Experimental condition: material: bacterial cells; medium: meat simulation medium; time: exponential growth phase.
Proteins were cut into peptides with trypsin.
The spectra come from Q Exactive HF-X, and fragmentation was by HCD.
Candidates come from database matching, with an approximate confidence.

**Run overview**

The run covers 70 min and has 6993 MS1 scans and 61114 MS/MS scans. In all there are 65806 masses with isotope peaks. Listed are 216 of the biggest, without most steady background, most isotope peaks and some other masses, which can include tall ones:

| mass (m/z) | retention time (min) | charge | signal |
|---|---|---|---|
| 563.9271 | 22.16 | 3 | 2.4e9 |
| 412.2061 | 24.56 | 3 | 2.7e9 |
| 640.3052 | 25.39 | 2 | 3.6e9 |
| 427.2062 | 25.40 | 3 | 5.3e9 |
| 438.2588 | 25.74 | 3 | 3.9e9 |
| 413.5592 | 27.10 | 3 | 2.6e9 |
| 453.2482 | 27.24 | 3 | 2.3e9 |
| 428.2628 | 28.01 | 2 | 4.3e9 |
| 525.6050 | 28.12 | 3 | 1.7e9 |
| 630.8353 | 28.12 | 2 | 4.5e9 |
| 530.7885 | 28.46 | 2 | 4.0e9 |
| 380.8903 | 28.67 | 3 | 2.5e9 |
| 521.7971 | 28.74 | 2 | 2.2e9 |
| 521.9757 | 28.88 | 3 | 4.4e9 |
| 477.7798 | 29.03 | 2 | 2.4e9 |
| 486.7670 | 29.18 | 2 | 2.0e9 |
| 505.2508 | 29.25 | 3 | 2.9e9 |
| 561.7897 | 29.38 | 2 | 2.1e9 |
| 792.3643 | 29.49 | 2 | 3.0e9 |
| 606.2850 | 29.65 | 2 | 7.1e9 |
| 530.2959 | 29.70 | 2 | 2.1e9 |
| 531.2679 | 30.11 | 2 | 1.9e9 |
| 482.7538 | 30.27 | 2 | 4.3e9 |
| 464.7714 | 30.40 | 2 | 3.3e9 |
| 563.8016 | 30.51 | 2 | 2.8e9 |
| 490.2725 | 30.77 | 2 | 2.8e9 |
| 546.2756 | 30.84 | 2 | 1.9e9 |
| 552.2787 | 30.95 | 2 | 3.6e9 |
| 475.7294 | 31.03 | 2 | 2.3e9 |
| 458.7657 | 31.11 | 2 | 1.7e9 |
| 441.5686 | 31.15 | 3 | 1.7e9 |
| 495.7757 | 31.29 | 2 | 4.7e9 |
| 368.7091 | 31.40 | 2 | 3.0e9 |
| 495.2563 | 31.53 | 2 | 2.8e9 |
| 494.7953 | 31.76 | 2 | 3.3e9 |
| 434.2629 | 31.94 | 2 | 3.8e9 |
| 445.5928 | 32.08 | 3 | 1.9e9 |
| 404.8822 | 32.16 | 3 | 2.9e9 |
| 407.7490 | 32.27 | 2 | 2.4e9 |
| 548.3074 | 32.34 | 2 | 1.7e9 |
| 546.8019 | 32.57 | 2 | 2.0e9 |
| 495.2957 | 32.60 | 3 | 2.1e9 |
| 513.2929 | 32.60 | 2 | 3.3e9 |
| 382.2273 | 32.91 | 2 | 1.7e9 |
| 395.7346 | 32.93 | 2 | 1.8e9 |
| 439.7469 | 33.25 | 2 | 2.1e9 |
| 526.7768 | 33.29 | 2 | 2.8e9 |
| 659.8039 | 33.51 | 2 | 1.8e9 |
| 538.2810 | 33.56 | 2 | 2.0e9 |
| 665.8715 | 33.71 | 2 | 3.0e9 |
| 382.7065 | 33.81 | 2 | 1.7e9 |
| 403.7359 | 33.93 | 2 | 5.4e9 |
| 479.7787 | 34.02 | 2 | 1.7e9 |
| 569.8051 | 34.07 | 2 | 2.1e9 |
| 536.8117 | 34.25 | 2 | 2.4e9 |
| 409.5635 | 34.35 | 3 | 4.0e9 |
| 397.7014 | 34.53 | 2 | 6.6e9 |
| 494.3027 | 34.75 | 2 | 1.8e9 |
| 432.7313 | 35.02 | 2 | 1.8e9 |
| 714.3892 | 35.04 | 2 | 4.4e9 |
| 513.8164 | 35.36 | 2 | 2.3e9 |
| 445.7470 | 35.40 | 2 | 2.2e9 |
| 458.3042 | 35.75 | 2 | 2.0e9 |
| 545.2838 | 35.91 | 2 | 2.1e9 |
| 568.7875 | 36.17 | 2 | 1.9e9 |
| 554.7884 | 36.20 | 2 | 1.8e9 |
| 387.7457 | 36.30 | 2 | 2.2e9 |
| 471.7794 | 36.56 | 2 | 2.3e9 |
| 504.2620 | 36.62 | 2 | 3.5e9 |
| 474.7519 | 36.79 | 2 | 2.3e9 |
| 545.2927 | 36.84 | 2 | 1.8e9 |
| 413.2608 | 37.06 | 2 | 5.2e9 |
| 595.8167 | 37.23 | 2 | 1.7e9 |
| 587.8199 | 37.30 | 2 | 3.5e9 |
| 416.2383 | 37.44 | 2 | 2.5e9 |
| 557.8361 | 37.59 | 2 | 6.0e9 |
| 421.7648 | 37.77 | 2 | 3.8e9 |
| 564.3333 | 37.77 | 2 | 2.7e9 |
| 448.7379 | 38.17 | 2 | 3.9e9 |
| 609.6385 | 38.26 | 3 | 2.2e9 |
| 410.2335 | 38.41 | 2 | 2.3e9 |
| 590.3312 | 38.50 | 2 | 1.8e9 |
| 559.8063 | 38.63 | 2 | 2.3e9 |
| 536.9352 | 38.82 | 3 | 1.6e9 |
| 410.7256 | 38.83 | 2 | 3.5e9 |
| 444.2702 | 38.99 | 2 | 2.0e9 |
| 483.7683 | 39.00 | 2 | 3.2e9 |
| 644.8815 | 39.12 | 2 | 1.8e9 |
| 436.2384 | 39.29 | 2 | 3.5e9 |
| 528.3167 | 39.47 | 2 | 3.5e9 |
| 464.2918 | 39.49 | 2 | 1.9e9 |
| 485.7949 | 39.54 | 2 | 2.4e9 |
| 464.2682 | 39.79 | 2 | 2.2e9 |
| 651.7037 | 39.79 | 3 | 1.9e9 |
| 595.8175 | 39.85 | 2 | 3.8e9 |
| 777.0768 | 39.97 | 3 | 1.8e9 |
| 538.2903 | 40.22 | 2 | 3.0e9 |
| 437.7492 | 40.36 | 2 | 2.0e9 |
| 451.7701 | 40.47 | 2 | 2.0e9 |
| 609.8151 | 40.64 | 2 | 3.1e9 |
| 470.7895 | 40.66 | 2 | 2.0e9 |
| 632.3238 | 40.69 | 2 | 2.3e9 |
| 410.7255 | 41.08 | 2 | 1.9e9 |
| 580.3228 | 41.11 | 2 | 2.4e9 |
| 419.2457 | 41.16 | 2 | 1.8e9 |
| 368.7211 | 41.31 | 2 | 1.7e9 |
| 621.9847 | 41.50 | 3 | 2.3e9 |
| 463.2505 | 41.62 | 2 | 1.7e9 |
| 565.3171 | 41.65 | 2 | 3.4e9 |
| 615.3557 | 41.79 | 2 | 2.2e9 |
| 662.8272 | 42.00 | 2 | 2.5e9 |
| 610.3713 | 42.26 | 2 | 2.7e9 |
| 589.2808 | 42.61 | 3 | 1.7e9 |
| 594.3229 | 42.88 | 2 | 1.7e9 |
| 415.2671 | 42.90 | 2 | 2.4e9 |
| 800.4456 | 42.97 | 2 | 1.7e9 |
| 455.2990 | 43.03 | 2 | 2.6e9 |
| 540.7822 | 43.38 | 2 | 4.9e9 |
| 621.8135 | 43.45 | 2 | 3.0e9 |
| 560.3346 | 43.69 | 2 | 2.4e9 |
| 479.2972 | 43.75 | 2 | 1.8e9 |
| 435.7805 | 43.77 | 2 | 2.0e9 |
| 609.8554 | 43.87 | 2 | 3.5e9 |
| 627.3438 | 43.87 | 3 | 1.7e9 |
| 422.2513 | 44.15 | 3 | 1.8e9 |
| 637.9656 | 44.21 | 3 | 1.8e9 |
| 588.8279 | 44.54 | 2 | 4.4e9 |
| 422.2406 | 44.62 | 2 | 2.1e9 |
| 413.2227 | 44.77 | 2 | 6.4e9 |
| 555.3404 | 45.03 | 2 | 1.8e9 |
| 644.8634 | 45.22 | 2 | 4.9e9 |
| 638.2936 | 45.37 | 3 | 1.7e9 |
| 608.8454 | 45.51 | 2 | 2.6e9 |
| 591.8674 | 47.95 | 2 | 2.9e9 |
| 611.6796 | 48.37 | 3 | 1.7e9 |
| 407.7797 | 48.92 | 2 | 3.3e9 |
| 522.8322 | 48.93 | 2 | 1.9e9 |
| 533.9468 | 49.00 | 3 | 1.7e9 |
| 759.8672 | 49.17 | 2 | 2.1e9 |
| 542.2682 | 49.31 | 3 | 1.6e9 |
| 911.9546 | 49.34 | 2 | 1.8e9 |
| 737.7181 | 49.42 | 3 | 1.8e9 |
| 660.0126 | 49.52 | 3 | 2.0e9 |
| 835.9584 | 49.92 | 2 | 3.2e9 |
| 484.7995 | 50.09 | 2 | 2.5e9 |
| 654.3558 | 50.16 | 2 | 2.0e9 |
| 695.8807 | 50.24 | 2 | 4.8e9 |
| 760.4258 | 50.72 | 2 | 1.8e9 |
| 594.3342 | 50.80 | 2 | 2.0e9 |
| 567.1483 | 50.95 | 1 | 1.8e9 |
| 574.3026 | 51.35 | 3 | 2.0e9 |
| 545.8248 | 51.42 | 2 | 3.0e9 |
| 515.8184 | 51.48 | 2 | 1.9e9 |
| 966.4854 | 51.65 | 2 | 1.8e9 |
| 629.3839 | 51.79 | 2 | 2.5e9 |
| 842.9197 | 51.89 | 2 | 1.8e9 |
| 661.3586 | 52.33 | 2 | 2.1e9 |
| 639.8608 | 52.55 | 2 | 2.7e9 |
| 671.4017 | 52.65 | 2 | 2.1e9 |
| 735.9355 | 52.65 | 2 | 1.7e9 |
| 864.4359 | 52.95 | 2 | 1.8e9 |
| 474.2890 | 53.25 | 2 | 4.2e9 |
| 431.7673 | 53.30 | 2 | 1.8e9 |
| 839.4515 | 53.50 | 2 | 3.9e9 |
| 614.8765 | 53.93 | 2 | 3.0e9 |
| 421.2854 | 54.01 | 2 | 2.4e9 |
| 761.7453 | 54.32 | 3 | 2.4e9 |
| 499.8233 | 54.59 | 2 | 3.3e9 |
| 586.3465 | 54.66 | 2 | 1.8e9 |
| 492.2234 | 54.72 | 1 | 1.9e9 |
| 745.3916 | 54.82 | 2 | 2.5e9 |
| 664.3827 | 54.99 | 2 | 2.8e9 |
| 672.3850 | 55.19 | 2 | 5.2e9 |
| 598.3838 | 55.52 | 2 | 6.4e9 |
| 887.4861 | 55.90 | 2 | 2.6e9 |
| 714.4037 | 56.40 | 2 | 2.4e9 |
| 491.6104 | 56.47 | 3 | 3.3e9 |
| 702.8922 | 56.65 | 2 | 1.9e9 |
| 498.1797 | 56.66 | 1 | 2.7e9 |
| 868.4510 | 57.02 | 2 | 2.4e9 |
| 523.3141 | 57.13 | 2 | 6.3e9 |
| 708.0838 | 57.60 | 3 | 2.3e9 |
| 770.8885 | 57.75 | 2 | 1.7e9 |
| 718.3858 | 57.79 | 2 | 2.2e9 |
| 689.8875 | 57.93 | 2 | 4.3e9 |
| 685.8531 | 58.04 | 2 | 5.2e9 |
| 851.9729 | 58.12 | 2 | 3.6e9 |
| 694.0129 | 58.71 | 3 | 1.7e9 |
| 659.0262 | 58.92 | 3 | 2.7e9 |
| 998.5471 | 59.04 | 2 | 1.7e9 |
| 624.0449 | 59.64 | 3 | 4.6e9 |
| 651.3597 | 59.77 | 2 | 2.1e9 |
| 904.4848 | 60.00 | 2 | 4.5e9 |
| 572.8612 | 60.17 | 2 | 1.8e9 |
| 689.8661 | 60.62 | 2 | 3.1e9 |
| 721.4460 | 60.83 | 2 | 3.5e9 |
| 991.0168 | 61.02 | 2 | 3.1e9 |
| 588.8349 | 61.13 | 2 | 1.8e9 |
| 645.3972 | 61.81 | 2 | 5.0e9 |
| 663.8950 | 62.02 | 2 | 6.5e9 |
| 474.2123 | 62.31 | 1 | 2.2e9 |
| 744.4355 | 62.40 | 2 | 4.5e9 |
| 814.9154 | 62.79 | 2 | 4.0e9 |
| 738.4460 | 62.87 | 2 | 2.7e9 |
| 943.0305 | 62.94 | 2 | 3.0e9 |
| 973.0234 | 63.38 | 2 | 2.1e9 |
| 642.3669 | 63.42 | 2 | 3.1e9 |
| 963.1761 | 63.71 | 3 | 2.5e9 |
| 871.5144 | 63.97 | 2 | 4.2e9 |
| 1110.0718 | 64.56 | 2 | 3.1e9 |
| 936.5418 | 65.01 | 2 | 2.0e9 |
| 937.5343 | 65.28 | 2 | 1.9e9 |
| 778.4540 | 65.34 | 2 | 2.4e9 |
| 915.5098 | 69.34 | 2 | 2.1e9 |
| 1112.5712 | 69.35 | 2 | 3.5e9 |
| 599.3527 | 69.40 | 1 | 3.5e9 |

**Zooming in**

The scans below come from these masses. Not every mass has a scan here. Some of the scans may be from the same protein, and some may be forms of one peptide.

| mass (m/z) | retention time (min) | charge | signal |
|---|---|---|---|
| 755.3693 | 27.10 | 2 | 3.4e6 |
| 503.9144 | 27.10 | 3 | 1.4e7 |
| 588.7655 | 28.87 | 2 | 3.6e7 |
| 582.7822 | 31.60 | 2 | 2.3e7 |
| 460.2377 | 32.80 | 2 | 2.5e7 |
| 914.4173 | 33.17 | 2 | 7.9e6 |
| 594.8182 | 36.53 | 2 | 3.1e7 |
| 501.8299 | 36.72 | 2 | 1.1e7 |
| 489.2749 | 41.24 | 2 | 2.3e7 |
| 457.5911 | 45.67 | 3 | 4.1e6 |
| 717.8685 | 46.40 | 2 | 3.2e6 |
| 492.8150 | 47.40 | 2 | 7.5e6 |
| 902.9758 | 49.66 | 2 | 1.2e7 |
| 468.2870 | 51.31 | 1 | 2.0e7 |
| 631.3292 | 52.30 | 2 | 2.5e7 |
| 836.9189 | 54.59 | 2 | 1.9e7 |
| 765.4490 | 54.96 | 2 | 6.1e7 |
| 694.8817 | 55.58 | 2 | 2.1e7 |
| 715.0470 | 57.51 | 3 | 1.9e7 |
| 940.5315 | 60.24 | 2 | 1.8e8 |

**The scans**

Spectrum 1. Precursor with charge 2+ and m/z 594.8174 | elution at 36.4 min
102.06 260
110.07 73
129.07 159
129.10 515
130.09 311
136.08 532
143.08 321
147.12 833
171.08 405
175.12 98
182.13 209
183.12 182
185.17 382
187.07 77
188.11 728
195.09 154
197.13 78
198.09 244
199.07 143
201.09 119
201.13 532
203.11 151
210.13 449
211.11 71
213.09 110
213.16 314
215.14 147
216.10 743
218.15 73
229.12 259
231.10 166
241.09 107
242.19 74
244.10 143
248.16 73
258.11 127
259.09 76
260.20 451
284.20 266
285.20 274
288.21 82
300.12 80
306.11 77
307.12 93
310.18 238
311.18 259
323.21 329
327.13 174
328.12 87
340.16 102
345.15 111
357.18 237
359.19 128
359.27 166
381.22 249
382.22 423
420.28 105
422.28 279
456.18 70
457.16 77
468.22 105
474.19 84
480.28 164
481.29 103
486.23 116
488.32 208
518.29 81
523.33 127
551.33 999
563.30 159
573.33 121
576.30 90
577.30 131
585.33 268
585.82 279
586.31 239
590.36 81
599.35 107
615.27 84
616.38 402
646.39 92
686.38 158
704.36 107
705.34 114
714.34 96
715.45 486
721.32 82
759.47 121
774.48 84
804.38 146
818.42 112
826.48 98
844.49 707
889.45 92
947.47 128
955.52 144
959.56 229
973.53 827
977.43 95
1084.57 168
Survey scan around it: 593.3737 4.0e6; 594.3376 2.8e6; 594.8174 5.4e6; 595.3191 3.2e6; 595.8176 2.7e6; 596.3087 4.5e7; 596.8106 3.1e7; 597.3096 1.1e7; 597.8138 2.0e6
Best match: NTEEVQEVIK (confidence 99%)
Source protein: DNA topoisomerase 1 (topA, A0A5F0MYL4)
Matched peaks:
m/z 147.12: y1
m/z 973.53: y8
m/z 216.10: b2
m/z 188.11: a2
m/z 844.49: y7
m/z 129.10: y1-H2O
m/z 715.45: y6
m/z 260.20: y2
m/z 616.38: y5
m/z 130.09: y1-NH3
m/z 102.06: imm E
m/z 198.09: b2-H2O
m/z 586.31: parent-NH3^2
m/z 357.18: int EVQ
m/z 488.32: y4
m/z 327.13: b3-H2O
m/z 359.27: y3
m/z 955.52: y8-H2O
m/z 199.07: b2-NH3
m/z 486.23: int EEVQ
m/z 345.15: b3
m/z 599.35: y5-NH3
m/z 826.48: y7-H2O
m/z 328.12: b3-NH3
m/z 474.19: b4
m/z 457.16: b4-NH3
m/z 242.19: y2-H2O
m/z 456.18: b4-H2O

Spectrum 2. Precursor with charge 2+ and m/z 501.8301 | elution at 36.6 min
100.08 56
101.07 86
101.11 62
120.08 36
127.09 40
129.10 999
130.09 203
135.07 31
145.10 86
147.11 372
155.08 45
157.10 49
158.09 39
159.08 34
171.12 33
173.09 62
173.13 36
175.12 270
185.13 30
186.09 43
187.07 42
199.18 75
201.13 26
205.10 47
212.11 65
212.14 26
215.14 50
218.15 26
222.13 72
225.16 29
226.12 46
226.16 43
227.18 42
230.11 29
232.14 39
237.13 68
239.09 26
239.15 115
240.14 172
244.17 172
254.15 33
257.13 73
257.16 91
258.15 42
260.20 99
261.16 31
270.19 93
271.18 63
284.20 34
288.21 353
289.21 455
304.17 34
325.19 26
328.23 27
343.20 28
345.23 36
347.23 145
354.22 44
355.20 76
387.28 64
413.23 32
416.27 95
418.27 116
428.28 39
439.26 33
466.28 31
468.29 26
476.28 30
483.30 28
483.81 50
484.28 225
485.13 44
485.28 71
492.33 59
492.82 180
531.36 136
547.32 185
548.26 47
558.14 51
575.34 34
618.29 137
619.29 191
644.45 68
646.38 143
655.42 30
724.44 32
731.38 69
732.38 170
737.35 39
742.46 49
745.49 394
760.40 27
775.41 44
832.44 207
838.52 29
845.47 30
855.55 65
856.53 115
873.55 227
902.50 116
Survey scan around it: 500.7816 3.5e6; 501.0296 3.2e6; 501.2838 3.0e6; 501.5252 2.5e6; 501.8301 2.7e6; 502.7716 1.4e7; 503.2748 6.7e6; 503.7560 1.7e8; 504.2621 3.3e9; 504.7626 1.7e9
Best match: KQTILASLK as its M+1 isotope (confidence 99%)
Source protein: tRNA (Adenine(22)-N(1))-methyltransferase TrmK (CKN69_09835, A0A7Z8CZ01)
Matched peaks:
m/z 129.10: y1-H2O
m/z 745.49: y7
m/z 147.11: y1
m/z 873.55: y8
m/z 130.09: y1-NH3
m/z 492.82: parent-NH3^2
m/z 240.14: b2-NH3
m/z 347.23: y3
m/z 531.36: y5
m/z 418.27: y4
m/z 856.53: y8-NH3
m/z 239.15: b2-H2O
m/z 260.20: y2
m/z 257.16: b2
m/z 101.07: imm Q
m/z 644.45: y6
m/z 855.55: b8
m/z 101.11: a1
m/z 492.33: parent-H2O^2
m/z 742.46: b7
m/z 428.28: b8^2
m/z 724.44: b7-H2O
m/z 655.42: b6
m/z 838.52: b8-NH3
m/z 343.20: int QTI
m/z 328.23: int TIL
m/z 325.19: int QTI-H2O
m/z 201.13: y4-NH3^2

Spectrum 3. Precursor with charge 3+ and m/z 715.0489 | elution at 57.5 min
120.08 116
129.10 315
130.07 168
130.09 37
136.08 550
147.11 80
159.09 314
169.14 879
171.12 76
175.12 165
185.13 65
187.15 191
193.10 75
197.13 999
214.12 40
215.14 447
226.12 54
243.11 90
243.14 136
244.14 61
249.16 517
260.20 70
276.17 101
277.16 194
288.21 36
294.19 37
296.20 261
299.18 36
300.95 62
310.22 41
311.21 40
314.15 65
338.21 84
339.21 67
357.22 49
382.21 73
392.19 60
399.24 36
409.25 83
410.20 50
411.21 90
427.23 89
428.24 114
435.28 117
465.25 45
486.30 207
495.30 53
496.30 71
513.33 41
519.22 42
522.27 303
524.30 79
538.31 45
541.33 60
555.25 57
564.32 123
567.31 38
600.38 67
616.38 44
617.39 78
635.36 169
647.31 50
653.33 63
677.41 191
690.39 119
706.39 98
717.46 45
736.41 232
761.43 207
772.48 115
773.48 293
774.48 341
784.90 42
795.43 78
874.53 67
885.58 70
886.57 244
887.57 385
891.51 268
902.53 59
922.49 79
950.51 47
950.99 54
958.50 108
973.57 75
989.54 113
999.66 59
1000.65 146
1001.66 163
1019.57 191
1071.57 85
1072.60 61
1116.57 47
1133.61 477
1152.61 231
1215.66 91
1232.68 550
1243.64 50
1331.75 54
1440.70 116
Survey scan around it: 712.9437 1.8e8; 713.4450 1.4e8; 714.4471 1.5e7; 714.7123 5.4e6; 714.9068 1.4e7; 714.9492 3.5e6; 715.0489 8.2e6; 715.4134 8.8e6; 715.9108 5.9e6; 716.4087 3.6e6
Best match: EIIAFKPEEYWTIGGNFK as its M+1 isotope (confidence 99%)
Source protein: DNA topoisomerase 1 (topA, A0A5F0MYL4)
Matched peaks:
m/z 136.08: imm Y
m/z 215.14: a2
m/z 129.10: y1-H2O
m/z 159.09: imm W
m/z 522.27: y5
m/z 736.41: y7
m/z 277.16: y2-NH3
m/z 635.36: y6
m/z 243.14: b2
m/z 120.08: imm F
m/z 1440.70: y12
m/z 276.17: y2-H2O
m/z 1071.57: parent^2
m/z 338.21: b3-H2O
m/z 409.25: b4-H2O
m/z 147.11: y1
m/z 922.49: y8
m/z 950.51: y16^2
m/z 465.25: y4
m/z 519.22: int PEEY
m/z 784.90: y13^2
m/z 294.19: y2
m/z 130.09: y1-NH3

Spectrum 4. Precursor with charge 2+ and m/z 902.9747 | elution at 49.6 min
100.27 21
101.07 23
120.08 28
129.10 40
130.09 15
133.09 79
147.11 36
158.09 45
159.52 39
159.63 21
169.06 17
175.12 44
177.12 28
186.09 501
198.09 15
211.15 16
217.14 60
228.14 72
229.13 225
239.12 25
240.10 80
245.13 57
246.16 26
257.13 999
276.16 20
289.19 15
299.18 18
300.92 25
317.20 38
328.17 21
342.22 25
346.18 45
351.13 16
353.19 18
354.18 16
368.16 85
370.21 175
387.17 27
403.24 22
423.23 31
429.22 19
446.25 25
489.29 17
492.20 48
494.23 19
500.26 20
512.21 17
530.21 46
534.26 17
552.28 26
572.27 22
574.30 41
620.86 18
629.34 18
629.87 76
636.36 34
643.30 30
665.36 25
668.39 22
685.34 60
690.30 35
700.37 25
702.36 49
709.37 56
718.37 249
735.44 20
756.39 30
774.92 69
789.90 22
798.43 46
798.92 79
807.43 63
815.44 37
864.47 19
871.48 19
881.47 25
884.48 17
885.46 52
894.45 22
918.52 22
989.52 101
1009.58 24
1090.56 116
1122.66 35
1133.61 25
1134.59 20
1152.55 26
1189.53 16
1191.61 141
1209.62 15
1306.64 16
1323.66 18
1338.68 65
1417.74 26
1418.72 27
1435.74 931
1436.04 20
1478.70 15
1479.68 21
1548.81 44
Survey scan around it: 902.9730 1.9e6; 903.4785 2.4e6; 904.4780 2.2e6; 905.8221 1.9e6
Best match: NAALPFTTSSLQQEAAR (confidence 99%)
Source protein: DNA topoisomerase 1 (topA, A0A5F0MYL4)
Matched peaks:
m/z 257.13: b3
m/z 1435.74: y13
m/z 186.09: b2
m/z 718.37: y13^2
m/z 229.13: a3
m/z 370.21: b4
m/z 1191.61: y11
m/z 1090.56: y10
m/z 989.52: y9
m/z 240.10: b3-NH3
m/z 774.92: y14^2
m/z 1338.68: y12
m/z 217.14: int PF-CO
m/z 245.13: int PF
m/z 709.37: y13-H2O^2
m/z 885.46: b9-H2O
m/z 702.36: y6
m/z 798.43: b8-H2O
m/z 158.09: a2
m/z 346.18: int PFT
m/z 175.12: y1
m/z 574.30: y5
m/z 317.20: y3
m/z 815.44: y7
m/z 120.08: imm F
m/z 246.16: y2
m/z 1417.74: y13-H2O
m/z 446.25: y4
m/z 342.22: a4
m/z 239.12: b3-H2O
m/z 101.07: imm Q
m/z 328.17: int PFT-H2O
m/z 429.22: y4-NH3
m/z 353.19: b4-NH3
m/z 169.06: b2-NH3
m/z 884.48: y8-H2O
m/z 534.26: int PFTTS
m/z 211.15: int LP

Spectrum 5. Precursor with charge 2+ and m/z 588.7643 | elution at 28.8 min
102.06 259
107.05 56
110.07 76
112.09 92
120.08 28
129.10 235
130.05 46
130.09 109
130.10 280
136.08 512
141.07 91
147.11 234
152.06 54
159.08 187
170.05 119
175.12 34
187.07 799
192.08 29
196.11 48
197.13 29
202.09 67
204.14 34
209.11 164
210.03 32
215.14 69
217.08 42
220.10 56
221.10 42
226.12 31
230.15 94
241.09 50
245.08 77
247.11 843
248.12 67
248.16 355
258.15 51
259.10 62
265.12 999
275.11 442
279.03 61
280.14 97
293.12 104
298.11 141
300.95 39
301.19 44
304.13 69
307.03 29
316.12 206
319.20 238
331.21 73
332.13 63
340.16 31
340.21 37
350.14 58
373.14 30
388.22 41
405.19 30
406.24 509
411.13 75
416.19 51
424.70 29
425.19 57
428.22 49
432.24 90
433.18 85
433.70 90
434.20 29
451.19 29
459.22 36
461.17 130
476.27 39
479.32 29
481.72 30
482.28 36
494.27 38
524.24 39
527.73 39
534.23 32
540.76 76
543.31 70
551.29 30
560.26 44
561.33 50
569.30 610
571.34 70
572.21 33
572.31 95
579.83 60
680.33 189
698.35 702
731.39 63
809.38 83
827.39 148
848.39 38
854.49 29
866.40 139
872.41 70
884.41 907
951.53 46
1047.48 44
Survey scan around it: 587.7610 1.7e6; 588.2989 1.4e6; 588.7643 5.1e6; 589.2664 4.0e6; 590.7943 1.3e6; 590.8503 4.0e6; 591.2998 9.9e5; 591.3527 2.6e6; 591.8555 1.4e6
Best match: EYGEEYSATK (confidence 99%)
Source protein: DNA topoisomerase 1 (topA, A0A5F0MYL4)
Matched peaks:
m/z 265.12: a2
m/z 884.41: y8
m/z 187.07: int GE
m/z 698.35: y6
m/z 569.30: y5
m/z 136.08: imm Y
m/z 406.24: y4
m/z 275.11: b2-H2O
m/z 248.16: y2
m/z 102.06: a1
m/z 319.20: y3
m/z 129.10: y1-H2O
m/z 147.11: y1
m/z 316.12: int GEE
m/z 680.33: y6-H2O
m/z 159.08: int SA
m/z 827.39: y7
m/z 298.11: int GEE-H2O
m/z 866.40: y8-H2O
m/z 461.17: b4-H2O
m/z 130.09: y1-NH3
m/z 293.12: b2
m/z 230.15: y2-H2O
m/z 141.07: int SA-H2O
m/z 433.70: y8-H2O^2
m/z 809.38: y7-H2O
m/z 332.13: b3-H2O
m/z 259.10: int EE
m/z 350.14: b3
m/z 241.09: int EE-H2O
m/z 1047.48: y9
m/z 301.19: y3-H2O
m/z 221.10: int YG
m/z 388.22: y4-H2O
m/z 524.24: y9^2
m/z 551.29: y5-H2O
m/z 405.19: y7-H2O^2
m/z 451.19: int EYSA
m/z 434.20: y8-NH3^2

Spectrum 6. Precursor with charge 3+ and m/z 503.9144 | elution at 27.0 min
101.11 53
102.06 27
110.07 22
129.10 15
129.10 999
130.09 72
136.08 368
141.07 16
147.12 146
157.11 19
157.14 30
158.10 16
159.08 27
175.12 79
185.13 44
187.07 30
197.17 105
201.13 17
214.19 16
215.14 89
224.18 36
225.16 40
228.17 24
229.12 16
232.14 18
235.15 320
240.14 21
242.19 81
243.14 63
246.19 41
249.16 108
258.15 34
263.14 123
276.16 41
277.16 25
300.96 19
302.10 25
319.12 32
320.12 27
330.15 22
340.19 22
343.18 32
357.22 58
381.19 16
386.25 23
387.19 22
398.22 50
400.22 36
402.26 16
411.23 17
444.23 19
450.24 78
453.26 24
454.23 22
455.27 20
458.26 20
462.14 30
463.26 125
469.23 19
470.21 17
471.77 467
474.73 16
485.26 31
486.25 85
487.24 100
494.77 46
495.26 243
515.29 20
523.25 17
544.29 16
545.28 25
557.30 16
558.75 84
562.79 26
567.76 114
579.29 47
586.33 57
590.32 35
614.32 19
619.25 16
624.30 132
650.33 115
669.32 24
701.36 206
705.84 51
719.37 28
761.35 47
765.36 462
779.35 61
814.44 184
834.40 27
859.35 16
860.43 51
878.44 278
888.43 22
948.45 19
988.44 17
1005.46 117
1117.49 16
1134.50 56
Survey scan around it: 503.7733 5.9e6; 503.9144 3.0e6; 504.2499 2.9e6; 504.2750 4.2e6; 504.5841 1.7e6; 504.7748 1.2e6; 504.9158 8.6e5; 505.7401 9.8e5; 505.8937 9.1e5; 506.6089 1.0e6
Best match: VYIEGNDEGKEEK (confidence 99%)
Source protein: DNA topoisomerase 1 (topA, A0A5F0MYL4)
Matched peaks:
m/z 129.10: y1-H2O
m/z 136.08: imm Y
m/z 235.15: a2
m/z 701.36: y6-H2O
m/z 147.12: y1
m/z 624.30: y11^2
m/z 263.14: b2
m/z 1005.46: y9
m/z 567.76: y10^2
m/z 558.75: y10-H2O^2
m/z 130.09: y1-NH3
m/z 1134.50: y10
m/z 101.11: imm K
m/z 705.84: y12^2
m/z 276.16: y2
m/z 590.32: y5
m/z 258.15: y2-H2O
m/z 719.37: y6
m/z 102.06: imm E
m/z 834.40: y7
m/z 302.10: int DEG
m/z 387.19: y3-H2O
m/z 515.29: y4-H2O
m/z 988.44: y9-NH3
m/z 1117.49: y10-NH3
m/z 474.73: y8^2
Likely also present: KLDAEGM(+15.99)VK [z=2] - b2 242.19, y2 246.19, b3 357.22, y4 450.24, y5 579.29, b6 614.32, y6 650.33, y7 765.36, b8 860.43, y8 878.44

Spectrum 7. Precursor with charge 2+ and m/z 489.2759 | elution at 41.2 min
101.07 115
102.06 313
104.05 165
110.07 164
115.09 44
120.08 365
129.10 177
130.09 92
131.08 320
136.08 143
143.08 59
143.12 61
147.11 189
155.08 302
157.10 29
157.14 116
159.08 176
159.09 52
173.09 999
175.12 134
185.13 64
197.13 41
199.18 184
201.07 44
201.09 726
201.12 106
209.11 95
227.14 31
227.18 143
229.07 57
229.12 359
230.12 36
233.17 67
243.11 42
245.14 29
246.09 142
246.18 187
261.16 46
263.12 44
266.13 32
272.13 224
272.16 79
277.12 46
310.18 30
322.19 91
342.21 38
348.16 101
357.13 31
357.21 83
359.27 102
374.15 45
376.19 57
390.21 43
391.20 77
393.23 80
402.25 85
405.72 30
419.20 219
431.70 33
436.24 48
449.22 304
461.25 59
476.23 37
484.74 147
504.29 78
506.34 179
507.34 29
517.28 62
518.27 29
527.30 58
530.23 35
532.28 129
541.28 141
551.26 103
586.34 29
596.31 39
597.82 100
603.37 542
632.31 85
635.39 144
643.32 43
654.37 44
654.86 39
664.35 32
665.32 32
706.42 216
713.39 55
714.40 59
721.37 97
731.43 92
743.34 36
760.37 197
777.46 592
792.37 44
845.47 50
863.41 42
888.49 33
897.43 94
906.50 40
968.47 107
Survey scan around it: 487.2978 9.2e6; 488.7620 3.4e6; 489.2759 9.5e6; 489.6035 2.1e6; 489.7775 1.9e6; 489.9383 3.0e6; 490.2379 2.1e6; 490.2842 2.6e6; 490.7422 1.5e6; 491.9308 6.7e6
Best match: AEAAEFIVK (confidence 99%)
Source protein: DNA topoisomerase 1 (topA, A0A5F0MYL4)
Matched peaks:
m/z 173.09: a2
m/z 201.09: b2
m/z 777.46: y7
m/z 120.08: imm F
m/z 102.06: imm E
m/z 272.13: b3
m/z 419.20: int AAEF
m/z 706.42: y6
m/z 147.11: y1
m/z 246.18: y2
m/z 506.34: y4
m/z 129.10: y1-H2O
m/z 635.39: y5
m/z 359.27: y3
m/z 348.16: int AEF
m/z 130.09: y1-NH3
m/z 461.25: int AEFI
m/z 390.21: int EFI
m/z 906.50: y8
m/z 888.49: y8-H2O
Likely also present: SALLIAHQDDINR [z=3] - b2 159.08, y1 175.12, b3 272.16, y3 402.25, y4 517.28, y5 632.31, y6 760.37, y7 897.43, y8 968.47

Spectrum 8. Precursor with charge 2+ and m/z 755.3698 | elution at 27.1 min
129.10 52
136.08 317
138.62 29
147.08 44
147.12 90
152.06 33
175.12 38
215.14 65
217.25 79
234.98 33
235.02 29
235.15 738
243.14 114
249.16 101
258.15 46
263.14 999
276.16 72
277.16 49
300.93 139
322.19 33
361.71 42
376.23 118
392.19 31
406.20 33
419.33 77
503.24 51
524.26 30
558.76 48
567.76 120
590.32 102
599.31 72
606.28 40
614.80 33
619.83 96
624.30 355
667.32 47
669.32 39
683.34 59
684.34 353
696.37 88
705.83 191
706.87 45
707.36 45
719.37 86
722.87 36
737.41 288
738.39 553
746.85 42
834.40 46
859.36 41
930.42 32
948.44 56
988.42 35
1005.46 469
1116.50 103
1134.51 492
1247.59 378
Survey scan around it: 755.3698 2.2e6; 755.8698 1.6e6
The same neutral mass as scan 6, in a different charge state and at about the same time. Recurring here: scan 6's y5, y6, y7, y9, y10, y10^2, y11^2 and y12^2.
Best match: VYIEGNDEGKEEK (confidence 99%)
Source protein: DNA topoisomerase 1 (topA, A0A5F0MYL4)
Matched peaks:
m/z 263.14: b2
m/z 235.15: a2
m/z 1134.51: y10
m/z 1005.46: y9
m/z 1247.59: y11
m/z 624.30: y11^2
m/z 136.08: imm Y
m/z 705.83: y12^2
m/z 567.76: y10^2
m/z 376.23: b3
m/z 243.14: int IE
m/z 1116.50: y10-H2O
m/z 590.32: y5
m/z 249.16: int YI-CO
m/z 147.12: y1
m/z 719.37: y6
m/z 276.16: y2
m/z 215.14: int IE-CO
m/z 948.44: y8
m/z 129.10: y1-H2O
m/z 503.24: y9^2
m/z 277.16: int YI
m/z 558.76: y10-H2O^2
m/z 834.40: y7
m/z 258.15: y2-H2O
m/z 746.85: parent-NH3^2
m/z 988.42: y9-NH3
m/z 930.42: y8-H2O

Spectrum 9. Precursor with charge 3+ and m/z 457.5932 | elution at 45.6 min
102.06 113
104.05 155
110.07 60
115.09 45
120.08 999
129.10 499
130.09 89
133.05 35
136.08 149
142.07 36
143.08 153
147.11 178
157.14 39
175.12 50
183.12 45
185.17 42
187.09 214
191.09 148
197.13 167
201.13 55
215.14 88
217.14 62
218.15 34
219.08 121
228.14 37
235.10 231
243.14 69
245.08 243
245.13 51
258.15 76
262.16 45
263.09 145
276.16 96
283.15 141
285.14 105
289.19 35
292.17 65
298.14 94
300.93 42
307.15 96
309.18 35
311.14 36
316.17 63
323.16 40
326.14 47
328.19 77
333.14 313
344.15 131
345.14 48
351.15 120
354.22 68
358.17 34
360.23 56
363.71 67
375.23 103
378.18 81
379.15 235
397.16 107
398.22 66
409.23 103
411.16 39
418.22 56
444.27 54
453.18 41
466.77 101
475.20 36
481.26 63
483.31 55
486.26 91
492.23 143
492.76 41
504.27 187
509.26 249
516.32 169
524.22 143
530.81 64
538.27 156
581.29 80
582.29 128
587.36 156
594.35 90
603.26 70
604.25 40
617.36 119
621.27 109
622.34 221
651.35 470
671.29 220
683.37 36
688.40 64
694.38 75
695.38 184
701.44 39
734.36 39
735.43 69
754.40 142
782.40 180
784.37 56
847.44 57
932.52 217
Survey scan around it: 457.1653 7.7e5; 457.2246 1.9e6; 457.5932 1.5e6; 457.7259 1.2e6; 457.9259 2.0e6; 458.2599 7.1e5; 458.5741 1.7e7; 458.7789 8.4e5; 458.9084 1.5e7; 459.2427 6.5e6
Best match: FYKPFAIEVEK (confidence 90%)
Source protein: DNA topoisomerase 1 (topA, A0A5F0MYL4)
Matched peaks:
m/z 120.08: imm F
m/z 129.10: y1-H2O
m/z 932.52: y8
m/z 504.27: y4
m/z 147.11: y1
m/z 136.08: imm Y
m/z 754.40: b6
m/z 283.15: a2
m/z 617.36: y5
m/z 102.06: imm E
m/z 375.23: y3
m/z 466.77: y8^2
m/z 276.16: y2
m/z 486.26: y4-H2O
m/z 130.09: y1-NH3
m/z 258.15: y2-H2O
m/z 530.81: y9^2
m/z 688.40: y6
m/z 316.17: int PFA
m/z 444.27: int KPFA
m/z 683.37: b5
m/z 311.14: b2
m/z 309.18: y5^2
m/z 358.17: int EVE
Likely also present: MMLEFSR [z=2] - y1 175.12, y2 262.16, b2 263.09, y3 409.23, y4 538.27, y5 651.35, y6 782.40

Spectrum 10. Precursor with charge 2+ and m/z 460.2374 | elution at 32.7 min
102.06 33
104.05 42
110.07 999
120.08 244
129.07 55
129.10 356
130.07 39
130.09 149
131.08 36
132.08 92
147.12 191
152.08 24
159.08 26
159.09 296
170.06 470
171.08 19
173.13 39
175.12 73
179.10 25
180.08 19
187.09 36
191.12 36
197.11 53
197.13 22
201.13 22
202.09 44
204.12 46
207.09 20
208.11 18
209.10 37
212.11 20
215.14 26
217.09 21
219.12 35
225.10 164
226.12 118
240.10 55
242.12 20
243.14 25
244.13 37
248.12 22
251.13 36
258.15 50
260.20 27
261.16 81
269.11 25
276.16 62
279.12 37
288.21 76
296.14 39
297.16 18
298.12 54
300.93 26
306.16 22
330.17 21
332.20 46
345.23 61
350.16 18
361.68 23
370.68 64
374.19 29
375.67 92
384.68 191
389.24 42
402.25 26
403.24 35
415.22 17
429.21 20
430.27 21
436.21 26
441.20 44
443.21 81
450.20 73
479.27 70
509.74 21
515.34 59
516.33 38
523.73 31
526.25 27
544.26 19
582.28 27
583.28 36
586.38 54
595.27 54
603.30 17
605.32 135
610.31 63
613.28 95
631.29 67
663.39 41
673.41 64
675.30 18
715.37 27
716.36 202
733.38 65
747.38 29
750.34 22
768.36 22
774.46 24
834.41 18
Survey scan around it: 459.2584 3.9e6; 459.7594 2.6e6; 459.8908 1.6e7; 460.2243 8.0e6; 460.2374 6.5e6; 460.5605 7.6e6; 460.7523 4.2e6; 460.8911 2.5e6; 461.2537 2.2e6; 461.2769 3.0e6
Best match: WQSELEK (confidence 99%)
Source protein: tRNA (Adenine(22)-N(1))-methyltransferase TrmK (CKN69_09835, A0A7Z8CZ01)
Matched peaks:
m/z 129.10: y1-H2O
m/z 159.09: imm W
m/z 716.36: y6-NH3
m/z 147.12: y1
m/z 130.09: y1-NH3
m/z 605.32: y5
m/z 733.38: y6
m/z 276.16: y2
m/z 298.12: b2-NH3
m/z 258.15: y2-H2O
m/z 389.24: y3
m/z 102.06: imm E
m/z 374.19: a3
m/z 715.37: y6-H2O
Likely also present: HSAFTSHMFANK [z=3] - b2 225.10, y2 261.16, b3 296.14, y3 332.20, b4 443.21, y4 479.27, b5 544.26, y5 610.31, b6 631.29, y6 747.38, b7 768.36, y7 834.41

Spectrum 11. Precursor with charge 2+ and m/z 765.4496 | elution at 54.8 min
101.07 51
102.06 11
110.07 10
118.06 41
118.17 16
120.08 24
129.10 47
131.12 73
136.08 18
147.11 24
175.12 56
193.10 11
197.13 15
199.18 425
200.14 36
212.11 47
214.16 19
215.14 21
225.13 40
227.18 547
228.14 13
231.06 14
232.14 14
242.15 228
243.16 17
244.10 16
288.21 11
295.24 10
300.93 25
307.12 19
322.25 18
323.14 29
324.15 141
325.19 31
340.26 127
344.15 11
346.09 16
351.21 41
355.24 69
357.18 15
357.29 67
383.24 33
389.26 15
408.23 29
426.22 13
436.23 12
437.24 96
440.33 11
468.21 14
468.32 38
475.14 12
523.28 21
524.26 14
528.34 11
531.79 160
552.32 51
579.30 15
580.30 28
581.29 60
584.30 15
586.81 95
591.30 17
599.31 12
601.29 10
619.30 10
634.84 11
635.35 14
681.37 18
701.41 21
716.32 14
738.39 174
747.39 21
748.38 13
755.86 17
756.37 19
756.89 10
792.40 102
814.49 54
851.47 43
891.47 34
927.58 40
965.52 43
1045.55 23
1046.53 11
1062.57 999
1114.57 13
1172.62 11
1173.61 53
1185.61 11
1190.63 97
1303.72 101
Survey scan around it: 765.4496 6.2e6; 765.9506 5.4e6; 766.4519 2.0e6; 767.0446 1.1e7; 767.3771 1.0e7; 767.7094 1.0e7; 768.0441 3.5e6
Best match: LILQPNIGEYTLR (confidence 99%)
Source protein: tRNA (Adenine(22)-N(1))-methyltransferase TrmK (CKN69_09835, A0A7Z8CZ01)
Matched peaks:
m/z 1062.57: y9
m/z 227.18: b2
m/z 199.18: a2
m/z 242.15: int LQ
m/z 738.39: y6
m/z 531.79: y9^2
m/z 340.26: b3
m/z 1303.72: y11
m/z 1190.63: y10
m/z 586.81: y10-H2O^2
m/z 355.24: int ILQ
m/z 175.12: y1
m/z 1173.61: y10-NH3
m/z 101.07: imm Q
m/z 552.32: y4
m/z 212.11: int PN
m/z 851.47: y7
m/z 965.52: y8
m/z 468.32: b4
m/z 200.14: int NI-CO
m/z 325.19: int PNI
m/z 1045.55: y9-NH3
m/z 523.28: y9-NH3^2
m/z 215.14: int TL
m/z 214.16: int LQ-CO
m/z 322.25: b3-H2O
m/z 681.37: y5
m/z 136.08: imm Y
m/z 197.13: int TL-H2O
m/z 389.26: y3
m/z 228.14: int NI
m/z 1172.62: y10-H2O
m/z 102.06: imm E
m/z 440.33: a4
m/z 288.21: y2

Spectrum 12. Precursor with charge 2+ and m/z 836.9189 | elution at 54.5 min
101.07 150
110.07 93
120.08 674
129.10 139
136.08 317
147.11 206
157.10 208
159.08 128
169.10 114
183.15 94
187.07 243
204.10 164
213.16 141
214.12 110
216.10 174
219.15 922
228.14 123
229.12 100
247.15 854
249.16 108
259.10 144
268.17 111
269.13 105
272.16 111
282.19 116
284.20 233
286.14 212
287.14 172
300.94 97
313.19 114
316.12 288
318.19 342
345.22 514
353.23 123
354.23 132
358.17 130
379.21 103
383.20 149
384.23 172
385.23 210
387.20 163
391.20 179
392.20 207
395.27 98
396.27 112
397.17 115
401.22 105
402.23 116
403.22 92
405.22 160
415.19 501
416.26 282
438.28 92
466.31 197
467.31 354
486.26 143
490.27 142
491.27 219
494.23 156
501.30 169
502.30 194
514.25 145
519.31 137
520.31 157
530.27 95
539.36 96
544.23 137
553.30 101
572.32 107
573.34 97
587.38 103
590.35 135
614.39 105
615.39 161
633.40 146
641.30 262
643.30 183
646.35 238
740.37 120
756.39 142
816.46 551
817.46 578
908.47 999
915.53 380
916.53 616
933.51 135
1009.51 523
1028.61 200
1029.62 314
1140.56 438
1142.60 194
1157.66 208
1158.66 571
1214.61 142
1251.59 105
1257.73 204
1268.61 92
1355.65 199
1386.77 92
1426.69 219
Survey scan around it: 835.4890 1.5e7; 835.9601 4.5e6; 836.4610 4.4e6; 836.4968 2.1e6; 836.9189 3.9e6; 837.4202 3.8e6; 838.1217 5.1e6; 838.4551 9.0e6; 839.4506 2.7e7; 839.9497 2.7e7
Best match: FVASQMTPAVFDTMK (confidence 99%)
Source protein: DNA topoisomerase 1 (topA, A0A5F0MYL4)
Matched peaks:
m/z 908.47: y8
m/z 219.15: a2
m/z 247.15: b2
m/z 120.08: imm F
m/z 1009.51: y9
m/z 1140.56: y10
m/z 318.19: b3
m/z 641.30: y5
m/z 1426.69: y13
m/z 147.11: y1
m/z 1355.65: y12
m/z 287.14: int ASQ
m/z 405.22: b4
m/z 494.23: y4
m/z 101.07: imm Q
m/z 129.10: y1-H2O
m/z 740.37: y6
m/z 268.17: int PAV
m/z 269.13: int ASQ-H2O
m/z 1251.59: y11-NH3
m/z 379.21: y3
m/z 530.27: int PAVFD
m/z 1268.61: y11
Likely also present: VGEEVEIVGITEAPTK [z=2] - b2 157.10, b3 286.14, y3 345.22, b4 415.19, y4 416.26, b6 643.30, y6 646.35, b7 756.39, y8 816.46, y9 915.53, y10 1028.61, y11 1157.66

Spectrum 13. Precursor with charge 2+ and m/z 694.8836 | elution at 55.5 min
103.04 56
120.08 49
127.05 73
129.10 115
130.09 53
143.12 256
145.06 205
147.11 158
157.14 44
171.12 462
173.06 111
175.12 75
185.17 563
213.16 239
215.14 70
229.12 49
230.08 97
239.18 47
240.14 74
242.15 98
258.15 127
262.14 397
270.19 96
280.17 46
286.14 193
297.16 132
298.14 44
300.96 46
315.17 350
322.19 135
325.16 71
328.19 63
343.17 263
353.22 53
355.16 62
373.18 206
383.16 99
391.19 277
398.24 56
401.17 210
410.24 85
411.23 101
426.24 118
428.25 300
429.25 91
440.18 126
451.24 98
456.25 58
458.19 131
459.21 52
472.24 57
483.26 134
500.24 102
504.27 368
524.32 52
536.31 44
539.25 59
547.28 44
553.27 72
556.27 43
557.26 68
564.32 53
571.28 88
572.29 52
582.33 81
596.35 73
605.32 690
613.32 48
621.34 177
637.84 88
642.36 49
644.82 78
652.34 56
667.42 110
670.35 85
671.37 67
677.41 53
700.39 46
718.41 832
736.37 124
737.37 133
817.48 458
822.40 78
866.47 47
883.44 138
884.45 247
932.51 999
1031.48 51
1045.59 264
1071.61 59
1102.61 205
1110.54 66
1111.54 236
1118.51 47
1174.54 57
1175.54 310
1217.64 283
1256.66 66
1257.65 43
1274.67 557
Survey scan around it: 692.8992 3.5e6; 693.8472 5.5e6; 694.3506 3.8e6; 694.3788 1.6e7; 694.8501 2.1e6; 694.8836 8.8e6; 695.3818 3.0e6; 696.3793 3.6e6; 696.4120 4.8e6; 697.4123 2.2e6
Best match: LGN(+0.98)GLDVLTLEDK as its M+1 isotope (confidence 90%)
Source protein: tRNA (Adenine(22)-N(1))-methyltransferase TrmK (CKN69_09835, A0A7Z8CZ01)
Matched peaks:
m/z 932.51: y8
m/z 718.41: y6
m/z 605.32: y5
m/z 185.17: int VL-CO
m/z 1274.67: y12
m/z 171.12: b2
m/z 817.48: y7
m/z 262.14: y2
m/z 504.27: y4
m/z 315.17: a4
m/z 428.25: a5
m/z 1217.64: y11
m/z 391.19: y3
m/z 1045.59: y9
m/z 343.17: b4
m/z 143.12: a2
m/z 213.16: int VL
m/z 401.17: int N(+0.98)GLD
m/z 373.18: y3-H2O
m/z 145.06: int GN(+0.98)-CO
m/z 1102.61: y10
m/z 286.14: b3
m/z 147.11: y1
m/z 258.15: a3
m/z 129.10: y1-H2O
m/z 173.06: int GN(+0.98)
m/z 230.08: int GN(+0.98)G
m/z 571.28: b6
m/z 637.84: y12^2
m/z 670.35: b7
m/z 553.27: b6-H2O
m/z 325.16: b4-H2O
m/z 215.14: int LT
m/z 1256.66: y12-H2O
m/z 328.19: int LDV
m/z 456.25: b5
m/z 652.34: b7-H2O
m/z 130.09: y1-NH3
m/z 229.12: int LD
m/z 642.36: a7
m/z 866.47: b9-H2O
m/z 700.39: y6-H2O
m/z 1257.65: y12-NH3

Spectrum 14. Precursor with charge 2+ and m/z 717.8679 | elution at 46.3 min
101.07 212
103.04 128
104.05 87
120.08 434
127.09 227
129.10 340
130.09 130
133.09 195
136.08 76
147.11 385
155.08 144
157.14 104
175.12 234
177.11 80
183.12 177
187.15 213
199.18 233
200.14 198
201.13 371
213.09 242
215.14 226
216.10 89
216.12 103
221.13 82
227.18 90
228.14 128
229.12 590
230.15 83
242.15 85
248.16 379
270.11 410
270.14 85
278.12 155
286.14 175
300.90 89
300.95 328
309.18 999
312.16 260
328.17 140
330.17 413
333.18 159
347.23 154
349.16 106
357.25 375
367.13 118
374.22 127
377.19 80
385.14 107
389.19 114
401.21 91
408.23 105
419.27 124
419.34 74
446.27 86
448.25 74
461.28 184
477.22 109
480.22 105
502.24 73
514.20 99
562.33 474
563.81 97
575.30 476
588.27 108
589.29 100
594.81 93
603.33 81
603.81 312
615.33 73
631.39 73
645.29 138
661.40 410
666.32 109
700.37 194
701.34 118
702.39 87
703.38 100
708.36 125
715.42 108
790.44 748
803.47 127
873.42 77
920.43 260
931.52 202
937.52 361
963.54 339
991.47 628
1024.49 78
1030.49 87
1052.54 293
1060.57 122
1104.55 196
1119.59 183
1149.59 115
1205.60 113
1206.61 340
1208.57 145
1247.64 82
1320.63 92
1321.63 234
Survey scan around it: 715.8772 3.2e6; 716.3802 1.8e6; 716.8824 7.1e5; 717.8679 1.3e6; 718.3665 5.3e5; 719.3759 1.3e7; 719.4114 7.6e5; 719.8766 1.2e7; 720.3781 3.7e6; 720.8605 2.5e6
Best match: LDGPDFEVTNVTK (confidence 99%)
Source protein: DNA topoisomerase 1 (topA, A0A5F0MYL4)
Matched peaks:
m/z 790.44: y7
m/z 229.12: b2
m/z 575.30: y10^2
m/z 562.33: y5
m/z 120.08: imm F
m/z 330.17: int EVT
m/z 270.11: int DGP
m/z 661.40: y6
m/z 147.11: y1
m/z 248.16: y2
m/z 201.13: a2
m/z 937.52: y8
m/z 129.10: y1-H2O
m/z 1206.61: y11
m/z 603.81: y11^2
m/z 1052.54: y9
m/z 312.16: int EVT-H2O
m/z 1321.63: y12
m/z 461.28: y4
m/z 286.14: b3
m/z 347.23: y3
m/z 645.29: b6
m/z 130.09: y1-NH3
m/z 1149.59: y10
m/z 588.27: int PDFEV
m/z 385.14: int DGPD
m/z 480.22: b5-H2O
m/z 594.81: y11-H2O^2
m/z 230.15: y2-H2O
m/z 873.42: b8

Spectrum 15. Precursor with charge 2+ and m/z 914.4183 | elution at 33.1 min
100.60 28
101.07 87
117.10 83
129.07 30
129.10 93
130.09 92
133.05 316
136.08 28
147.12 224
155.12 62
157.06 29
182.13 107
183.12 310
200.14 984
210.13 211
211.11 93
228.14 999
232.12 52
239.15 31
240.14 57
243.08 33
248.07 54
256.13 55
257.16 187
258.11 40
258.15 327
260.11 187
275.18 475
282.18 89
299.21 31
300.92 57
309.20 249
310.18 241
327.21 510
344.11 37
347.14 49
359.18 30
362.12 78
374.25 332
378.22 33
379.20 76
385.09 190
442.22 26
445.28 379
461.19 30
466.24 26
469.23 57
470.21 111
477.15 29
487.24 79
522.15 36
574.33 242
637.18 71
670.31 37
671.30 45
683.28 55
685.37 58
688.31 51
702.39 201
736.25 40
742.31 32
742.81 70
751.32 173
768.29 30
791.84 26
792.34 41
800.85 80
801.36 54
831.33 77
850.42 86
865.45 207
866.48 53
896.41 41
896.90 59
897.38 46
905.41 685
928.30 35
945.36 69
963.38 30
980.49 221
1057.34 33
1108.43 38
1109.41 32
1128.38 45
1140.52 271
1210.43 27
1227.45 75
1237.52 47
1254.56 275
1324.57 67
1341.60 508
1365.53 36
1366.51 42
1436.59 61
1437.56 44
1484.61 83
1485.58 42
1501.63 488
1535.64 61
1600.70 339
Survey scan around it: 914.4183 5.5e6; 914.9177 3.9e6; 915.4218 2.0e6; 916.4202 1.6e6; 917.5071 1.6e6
Best match: QVVC(+57.02)SNC(+57.02)DYQEAVQK (confidence 99%)
Source protein: DNA topoisomerase 1 (topA, A0A5F0MYL4)
Matched peaks:
m/z 228.14: b2
m/z 200.14: a2
m/z 905.41: parent-H2O^2
m/z 327.21: b3
m/z 1341.60: y11
m/z 1501.63: y12
m/z 275.18: y2
m/z 445.28: y4
m/z 1600.70: y13
m/z 374.25: y3
m/z 258.15: y2-NH3
m/z 133.05: imm C(cam)
m/z 1254.56: y10
m/z 1140.52: y9
m/z 309.20: b3-H2O
m/z 574.33: y5
m/z 310.18: b3-NH3
m/z 147.12: y1
m/z 980.49: y8
m/z 210.13: b2-H2O
m/z 865.45: y7
m/z 702.39: y6
m/z 260.11: int VC(+57.02)
m/z 257.16: y2-H2O
m/z 751.32: y12^2
m/z 470.21: b4-NH3
m/z 129.10: y1-H2O
m/z 211.11: b2-NH3
m/z 130.09: y1-NH3
m/z 101.07: a1
m/z 1484.61: y12-NH3
m/z 800.85: y13^2
m/z 487.24: b4
m/z 362.12: int C(+57.02)SN
m/z 831.33: b7-NH3
m/z 742.81: y12-NH3^2
m/z 945.36: b8-H2O
m/z 1324.57: y11-NH3
m/z 1535.64: b13-H2O
m/z 1436.59: b12-H2O
m/z 685.37: y6-NH3
m/z 469.23: b4-H2O
m/z 248.07: int C(+57.02)S
m/z 232.12: int VC(+57.02)-CO
m/z 688.31: b6
m/z 347.14: int VC(+57.02)S
m/z 671.30: y11^2
m/z 1437.56: b12-NH3
m/z 1366.51: b11-NH3
m/z 792.34: y13-NH3^2
m/z 258.11: int QE
m/z 1108.43: b9-H2O
m/z 344.11: int C(+57.02)SN-H2O
m/z 670.31: b6-H2O
m/z 1365.53: b11-H2O
m/z 522.15: int C(+57.02)SNC(+57.02)
m/z 1109.41: b9-NH3
m/z 742.31: y12-H2O^2
m/z 299.21: a3
m/z 461.19: int VC(+57.02)SN
m/z 963.38: b8
m/z 359.18: int VVC(+57.02)
m/z 477.15: int SNC(+57.02)D
m/z 136.08: imm Y
m/z 791.84: y13-H2O^2

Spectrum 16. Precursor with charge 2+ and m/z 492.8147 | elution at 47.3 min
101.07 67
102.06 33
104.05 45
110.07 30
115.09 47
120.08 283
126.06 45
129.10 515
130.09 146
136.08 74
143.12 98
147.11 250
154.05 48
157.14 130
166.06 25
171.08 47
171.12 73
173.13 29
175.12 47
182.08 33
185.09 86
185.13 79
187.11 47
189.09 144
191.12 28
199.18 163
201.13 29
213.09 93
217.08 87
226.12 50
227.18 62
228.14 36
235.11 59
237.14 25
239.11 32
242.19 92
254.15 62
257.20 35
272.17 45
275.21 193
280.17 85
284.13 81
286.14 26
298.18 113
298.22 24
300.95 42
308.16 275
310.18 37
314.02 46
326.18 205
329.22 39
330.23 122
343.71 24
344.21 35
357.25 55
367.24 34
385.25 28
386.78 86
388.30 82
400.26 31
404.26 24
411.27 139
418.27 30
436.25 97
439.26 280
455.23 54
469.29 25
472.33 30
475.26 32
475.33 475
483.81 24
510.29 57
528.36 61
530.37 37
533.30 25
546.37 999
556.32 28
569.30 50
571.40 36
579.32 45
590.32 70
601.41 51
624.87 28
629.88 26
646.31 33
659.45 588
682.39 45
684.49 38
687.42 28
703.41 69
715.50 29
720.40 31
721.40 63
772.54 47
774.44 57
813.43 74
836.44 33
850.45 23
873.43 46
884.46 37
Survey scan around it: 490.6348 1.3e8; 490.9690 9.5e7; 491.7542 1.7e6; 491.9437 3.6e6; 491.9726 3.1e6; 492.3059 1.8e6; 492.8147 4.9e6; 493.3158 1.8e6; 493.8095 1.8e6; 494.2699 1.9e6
Best match: (-17.03)-QTILASLKK (confidence 99%)
Source protein: tRNA (Adenine(22)-N(1))-methyltransferase TrmK (CKN69_09835, A0A7Z8CZ01)
Matched peaks:
m/z 546.37: y5
m/z 659.45: y6
m/z 129.10: y1-H2O
m/z 475.33: y4
m/z 439.26: b4
m/z 308.16: b3-H2O
m/z 147.11: y1
m/z 326.18: b3
m/z 275.21: y2
m/z 199.18: int IL-CO
m/z 130.09: y1-NH3
m/z 411.27: a4
m/z 157.14: int LA-CO
m/z 330.23: y6^2
m/z 298.18: a3
m/z 213.09: b2
m/z 242.19: int LK
m/z 185.09: a2
m/z 386.78: y7^2
m/z 388.30: y3
m/z 185.13: int LA
m/z 101.07: imm Q
m/z 254.15: int LAS-H2O
m/z 227.18: int IL
m/z 528.36: y5-H2O
m/z 510.29: b5
m/z 772.54: y7
m/z 579.32: b6-H2O
m/z 272.17: int LAS
m/z 329.22: int SLK
m/z 257.20: y2-H2O
m/z 400.26: int ASLK
m/z 173.13: int SL-CO
m/z 201.13: int SL
m/z 385.25: int ILAS
m/z 298.22: int ILA
m/z 483.81: parent-H2O^2

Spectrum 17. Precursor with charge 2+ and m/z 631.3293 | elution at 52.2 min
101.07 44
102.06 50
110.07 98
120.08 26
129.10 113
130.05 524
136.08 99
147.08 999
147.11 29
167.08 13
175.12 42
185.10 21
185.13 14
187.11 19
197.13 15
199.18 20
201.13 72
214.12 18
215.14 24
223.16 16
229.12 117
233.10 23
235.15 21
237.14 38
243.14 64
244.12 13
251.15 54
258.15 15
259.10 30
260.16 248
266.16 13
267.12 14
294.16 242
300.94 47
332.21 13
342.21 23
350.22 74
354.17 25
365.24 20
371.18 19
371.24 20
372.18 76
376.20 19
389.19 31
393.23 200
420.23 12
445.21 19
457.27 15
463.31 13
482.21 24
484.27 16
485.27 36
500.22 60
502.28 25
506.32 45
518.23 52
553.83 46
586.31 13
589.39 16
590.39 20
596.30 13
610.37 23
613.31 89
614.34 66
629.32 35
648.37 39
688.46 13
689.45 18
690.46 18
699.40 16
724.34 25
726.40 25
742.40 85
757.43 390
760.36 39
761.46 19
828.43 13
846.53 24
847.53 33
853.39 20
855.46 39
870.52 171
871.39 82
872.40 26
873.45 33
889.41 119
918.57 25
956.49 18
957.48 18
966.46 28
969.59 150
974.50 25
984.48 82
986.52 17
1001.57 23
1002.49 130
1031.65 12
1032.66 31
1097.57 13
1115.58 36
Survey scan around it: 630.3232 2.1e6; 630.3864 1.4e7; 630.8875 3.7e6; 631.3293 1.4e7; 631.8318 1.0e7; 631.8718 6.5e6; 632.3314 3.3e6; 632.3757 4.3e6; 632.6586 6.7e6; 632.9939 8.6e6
Best match: EMKEIEELIQ (confidence 99%)
Source protein: tRNA (Adenine(22)-N(1))-methyltransferase TrmK (CKN69_09835, A0A7Z8CZ01)
Matched peaks:
m/z 147.08: y1
m/z 130.05: y1-NH3
m/z 260.16: y2
m/z 1002.49: b8
m/z 889.41: b7
m/z 613.31: b5-H2O
m/z 984.48: b8-H2O
m/z 372.18: int EIE
m/z 243.14: y2-NH3
m/z 500.22: b4-H2O
m/z 518.23: b4
m/z 102.06: a1
m/z 101.07: imm Q
m/z 760.36: b6
m/z 855.46: y7-H2O
m/z 485.27: y4-NH3
m/z 1115.58: b9
m/z 389.19: b3
m/z 259.10: int EE
m/z 354.17: int EIE-H2O
m/z 726.40: y6-H2O
m/z 974.50: a8
m/z 233.10: a2
m/z 1001.57: y8
m/z 371.24: int KEI
m/z 371.18: b3-H2O
m/z 445.21: b7^2
m/z 258.15: int KE
m/z 1097.57: b9-H2O

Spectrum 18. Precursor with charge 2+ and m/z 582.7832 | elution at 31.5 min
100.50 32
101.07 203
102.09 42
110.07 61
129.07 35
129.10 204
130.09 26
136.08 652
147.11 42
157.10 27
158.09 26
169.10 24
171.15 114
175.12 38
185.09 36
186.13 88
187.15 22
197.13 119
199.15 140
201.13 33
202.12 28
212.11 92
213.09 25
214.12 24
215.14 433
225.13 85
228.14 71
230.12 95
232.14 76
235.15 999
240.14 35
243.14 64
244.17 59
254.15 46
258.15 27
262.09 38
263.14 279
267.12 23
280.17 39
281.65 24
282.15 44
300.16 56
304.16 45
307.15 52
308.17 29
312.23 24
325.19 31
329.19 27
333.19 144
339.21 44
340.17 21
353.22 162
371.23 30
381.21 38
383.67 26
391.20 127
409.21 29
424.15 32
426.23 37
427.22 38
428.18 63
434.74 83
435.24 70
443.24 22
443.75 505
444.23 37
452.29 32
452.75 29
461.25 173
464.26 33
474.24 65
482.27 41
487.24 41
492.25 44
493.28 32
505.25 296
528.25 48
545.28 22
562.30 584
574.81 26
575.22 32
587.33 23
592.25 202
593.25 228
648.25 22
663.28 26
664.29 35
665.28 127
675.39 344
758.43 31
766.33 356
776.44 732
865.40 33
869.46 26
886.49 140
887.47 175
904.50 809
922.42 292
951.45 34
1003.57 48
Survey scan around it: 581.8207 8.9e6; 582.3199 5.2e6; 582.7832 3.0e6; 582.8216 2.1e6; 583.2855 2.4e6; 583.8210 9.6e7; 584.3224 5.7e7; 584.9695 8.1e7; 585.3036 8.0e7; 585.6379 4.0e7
Best match: EIGVTC(+57.02)PTC(+57.02)K (confidence 99%)
Source protein: DNA topoisomerase 1 (topA, A0A5F0MYL4)
Matched peaks:
m/z 215.14: a2
m/z 766.33: y6
m/z 505.25: y4
m/z 922.42: y8
m/z 129.10: y1-H2O
m/z 665.28: y5
m/z 225.13: b2-H2O
m/z 243.14: b2
m/z 300.16: b3
m/z 307.15: y2
m/z 282.15: b3-H2O
m/z 147.11: y1
m/z 482.27: b5-H2O
m/z 487.24: y4-H2O
m/z 865.40: y7
m/z 383.67: y6^2
m/z 130.09: y1-NH3
m/z 648.25: y5-NH3

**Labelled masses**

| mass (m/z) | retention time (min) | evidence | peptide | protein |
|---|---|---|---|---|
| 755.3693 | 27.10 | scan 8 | VYIEGNDEGKEEK | topA |
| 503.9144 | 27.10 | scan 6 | VYIEGNDEGKEEK | topA |
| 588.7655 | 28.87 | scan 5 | EYGEEYSATK | topA |
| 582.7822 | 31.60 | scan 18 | EIGVTC(+57.02)PTC(+57.02)K | topA |
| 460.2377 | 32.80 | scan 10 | WQSELEK | tRNA (Adenine(22)-N(1))-methyltransferase TrmK (A0A7Z8CZ01) |
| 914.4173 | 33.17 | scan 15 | QVVC(+57.02)SNC(+57.02)DYQEAVQK | topA |
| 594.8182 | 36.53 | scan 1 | NTEEVQEVIK | topA |
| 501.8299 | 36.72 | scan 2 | KQTILASLK as its M+1 isotope | tRNA (Adenine(22)-N(1))-methyltransferase TrmK (A0A7Z8CZ01) |
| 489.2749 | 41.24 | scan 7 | AEAAEFIVK | topA |
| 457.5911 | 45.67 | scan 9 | FYKPFAIEVEK | topA |
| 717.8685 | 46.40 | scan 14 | LDGPDFEVTNVTK | topA |
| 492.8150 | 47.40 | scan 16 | (-17.03)-QTILASLKK | tRNA (Adenine(22)-N(1))-methyltransferase TrmK (A0A7Z8CZ01) |
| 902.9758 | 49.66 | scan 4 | NAALPFTTSSLQQEAAR | topA |
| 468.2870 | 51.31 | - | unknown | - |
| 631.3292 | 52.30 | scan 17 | EMKEIEELIQ | tRNA (Adenine(22)-N(1))-methyltransferase TrmK (A0A7Z8CZ01) |
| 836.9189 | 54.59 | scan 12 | FVASQMTPAVFDTMK | topA |
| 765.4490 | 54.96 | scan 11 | LILQPNIGEYTLR | tRNA (Adenine(22)-N(1))-methyltransferase TrmK (A0A7Z8CZ01) |
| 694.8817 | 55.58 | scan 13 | LGN(+0.98)GLDVLTLEDK as its M+1 isotope | tRNA (Adenine(22)-N(1))-methyltransferase TrmK (A0A7Z8CZ01) |
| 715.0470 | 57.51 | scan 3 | EIIAFKPEEYWTIGGNFK as its M+1 isotope | topA |
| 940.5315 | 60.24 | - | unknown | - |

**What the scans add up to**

- Scans 1, 3, 4, 5, 6, 7, 8, 9, 12, 14, 15 and 18: 11 peptides of DNA topoisomerase 1 (topA, A0A5F0MYL4). These scans cover residues 182-199, 221-230, 232-244, 250-266, 313-331, 379-393, 418-430, 551-561, 615-624 and 678-692 of its 692 residues.
- Scans 2, 10, 11, 13, 16 and 17: 6 peptides of tRNA (Adenine(22)-N(1))-methyltransferase TrmK (CKN69_09835, A0A7Z8CZ01). These scans cover residues 76-88, 121-133, 193-209 and 224-233 of its 233 residues.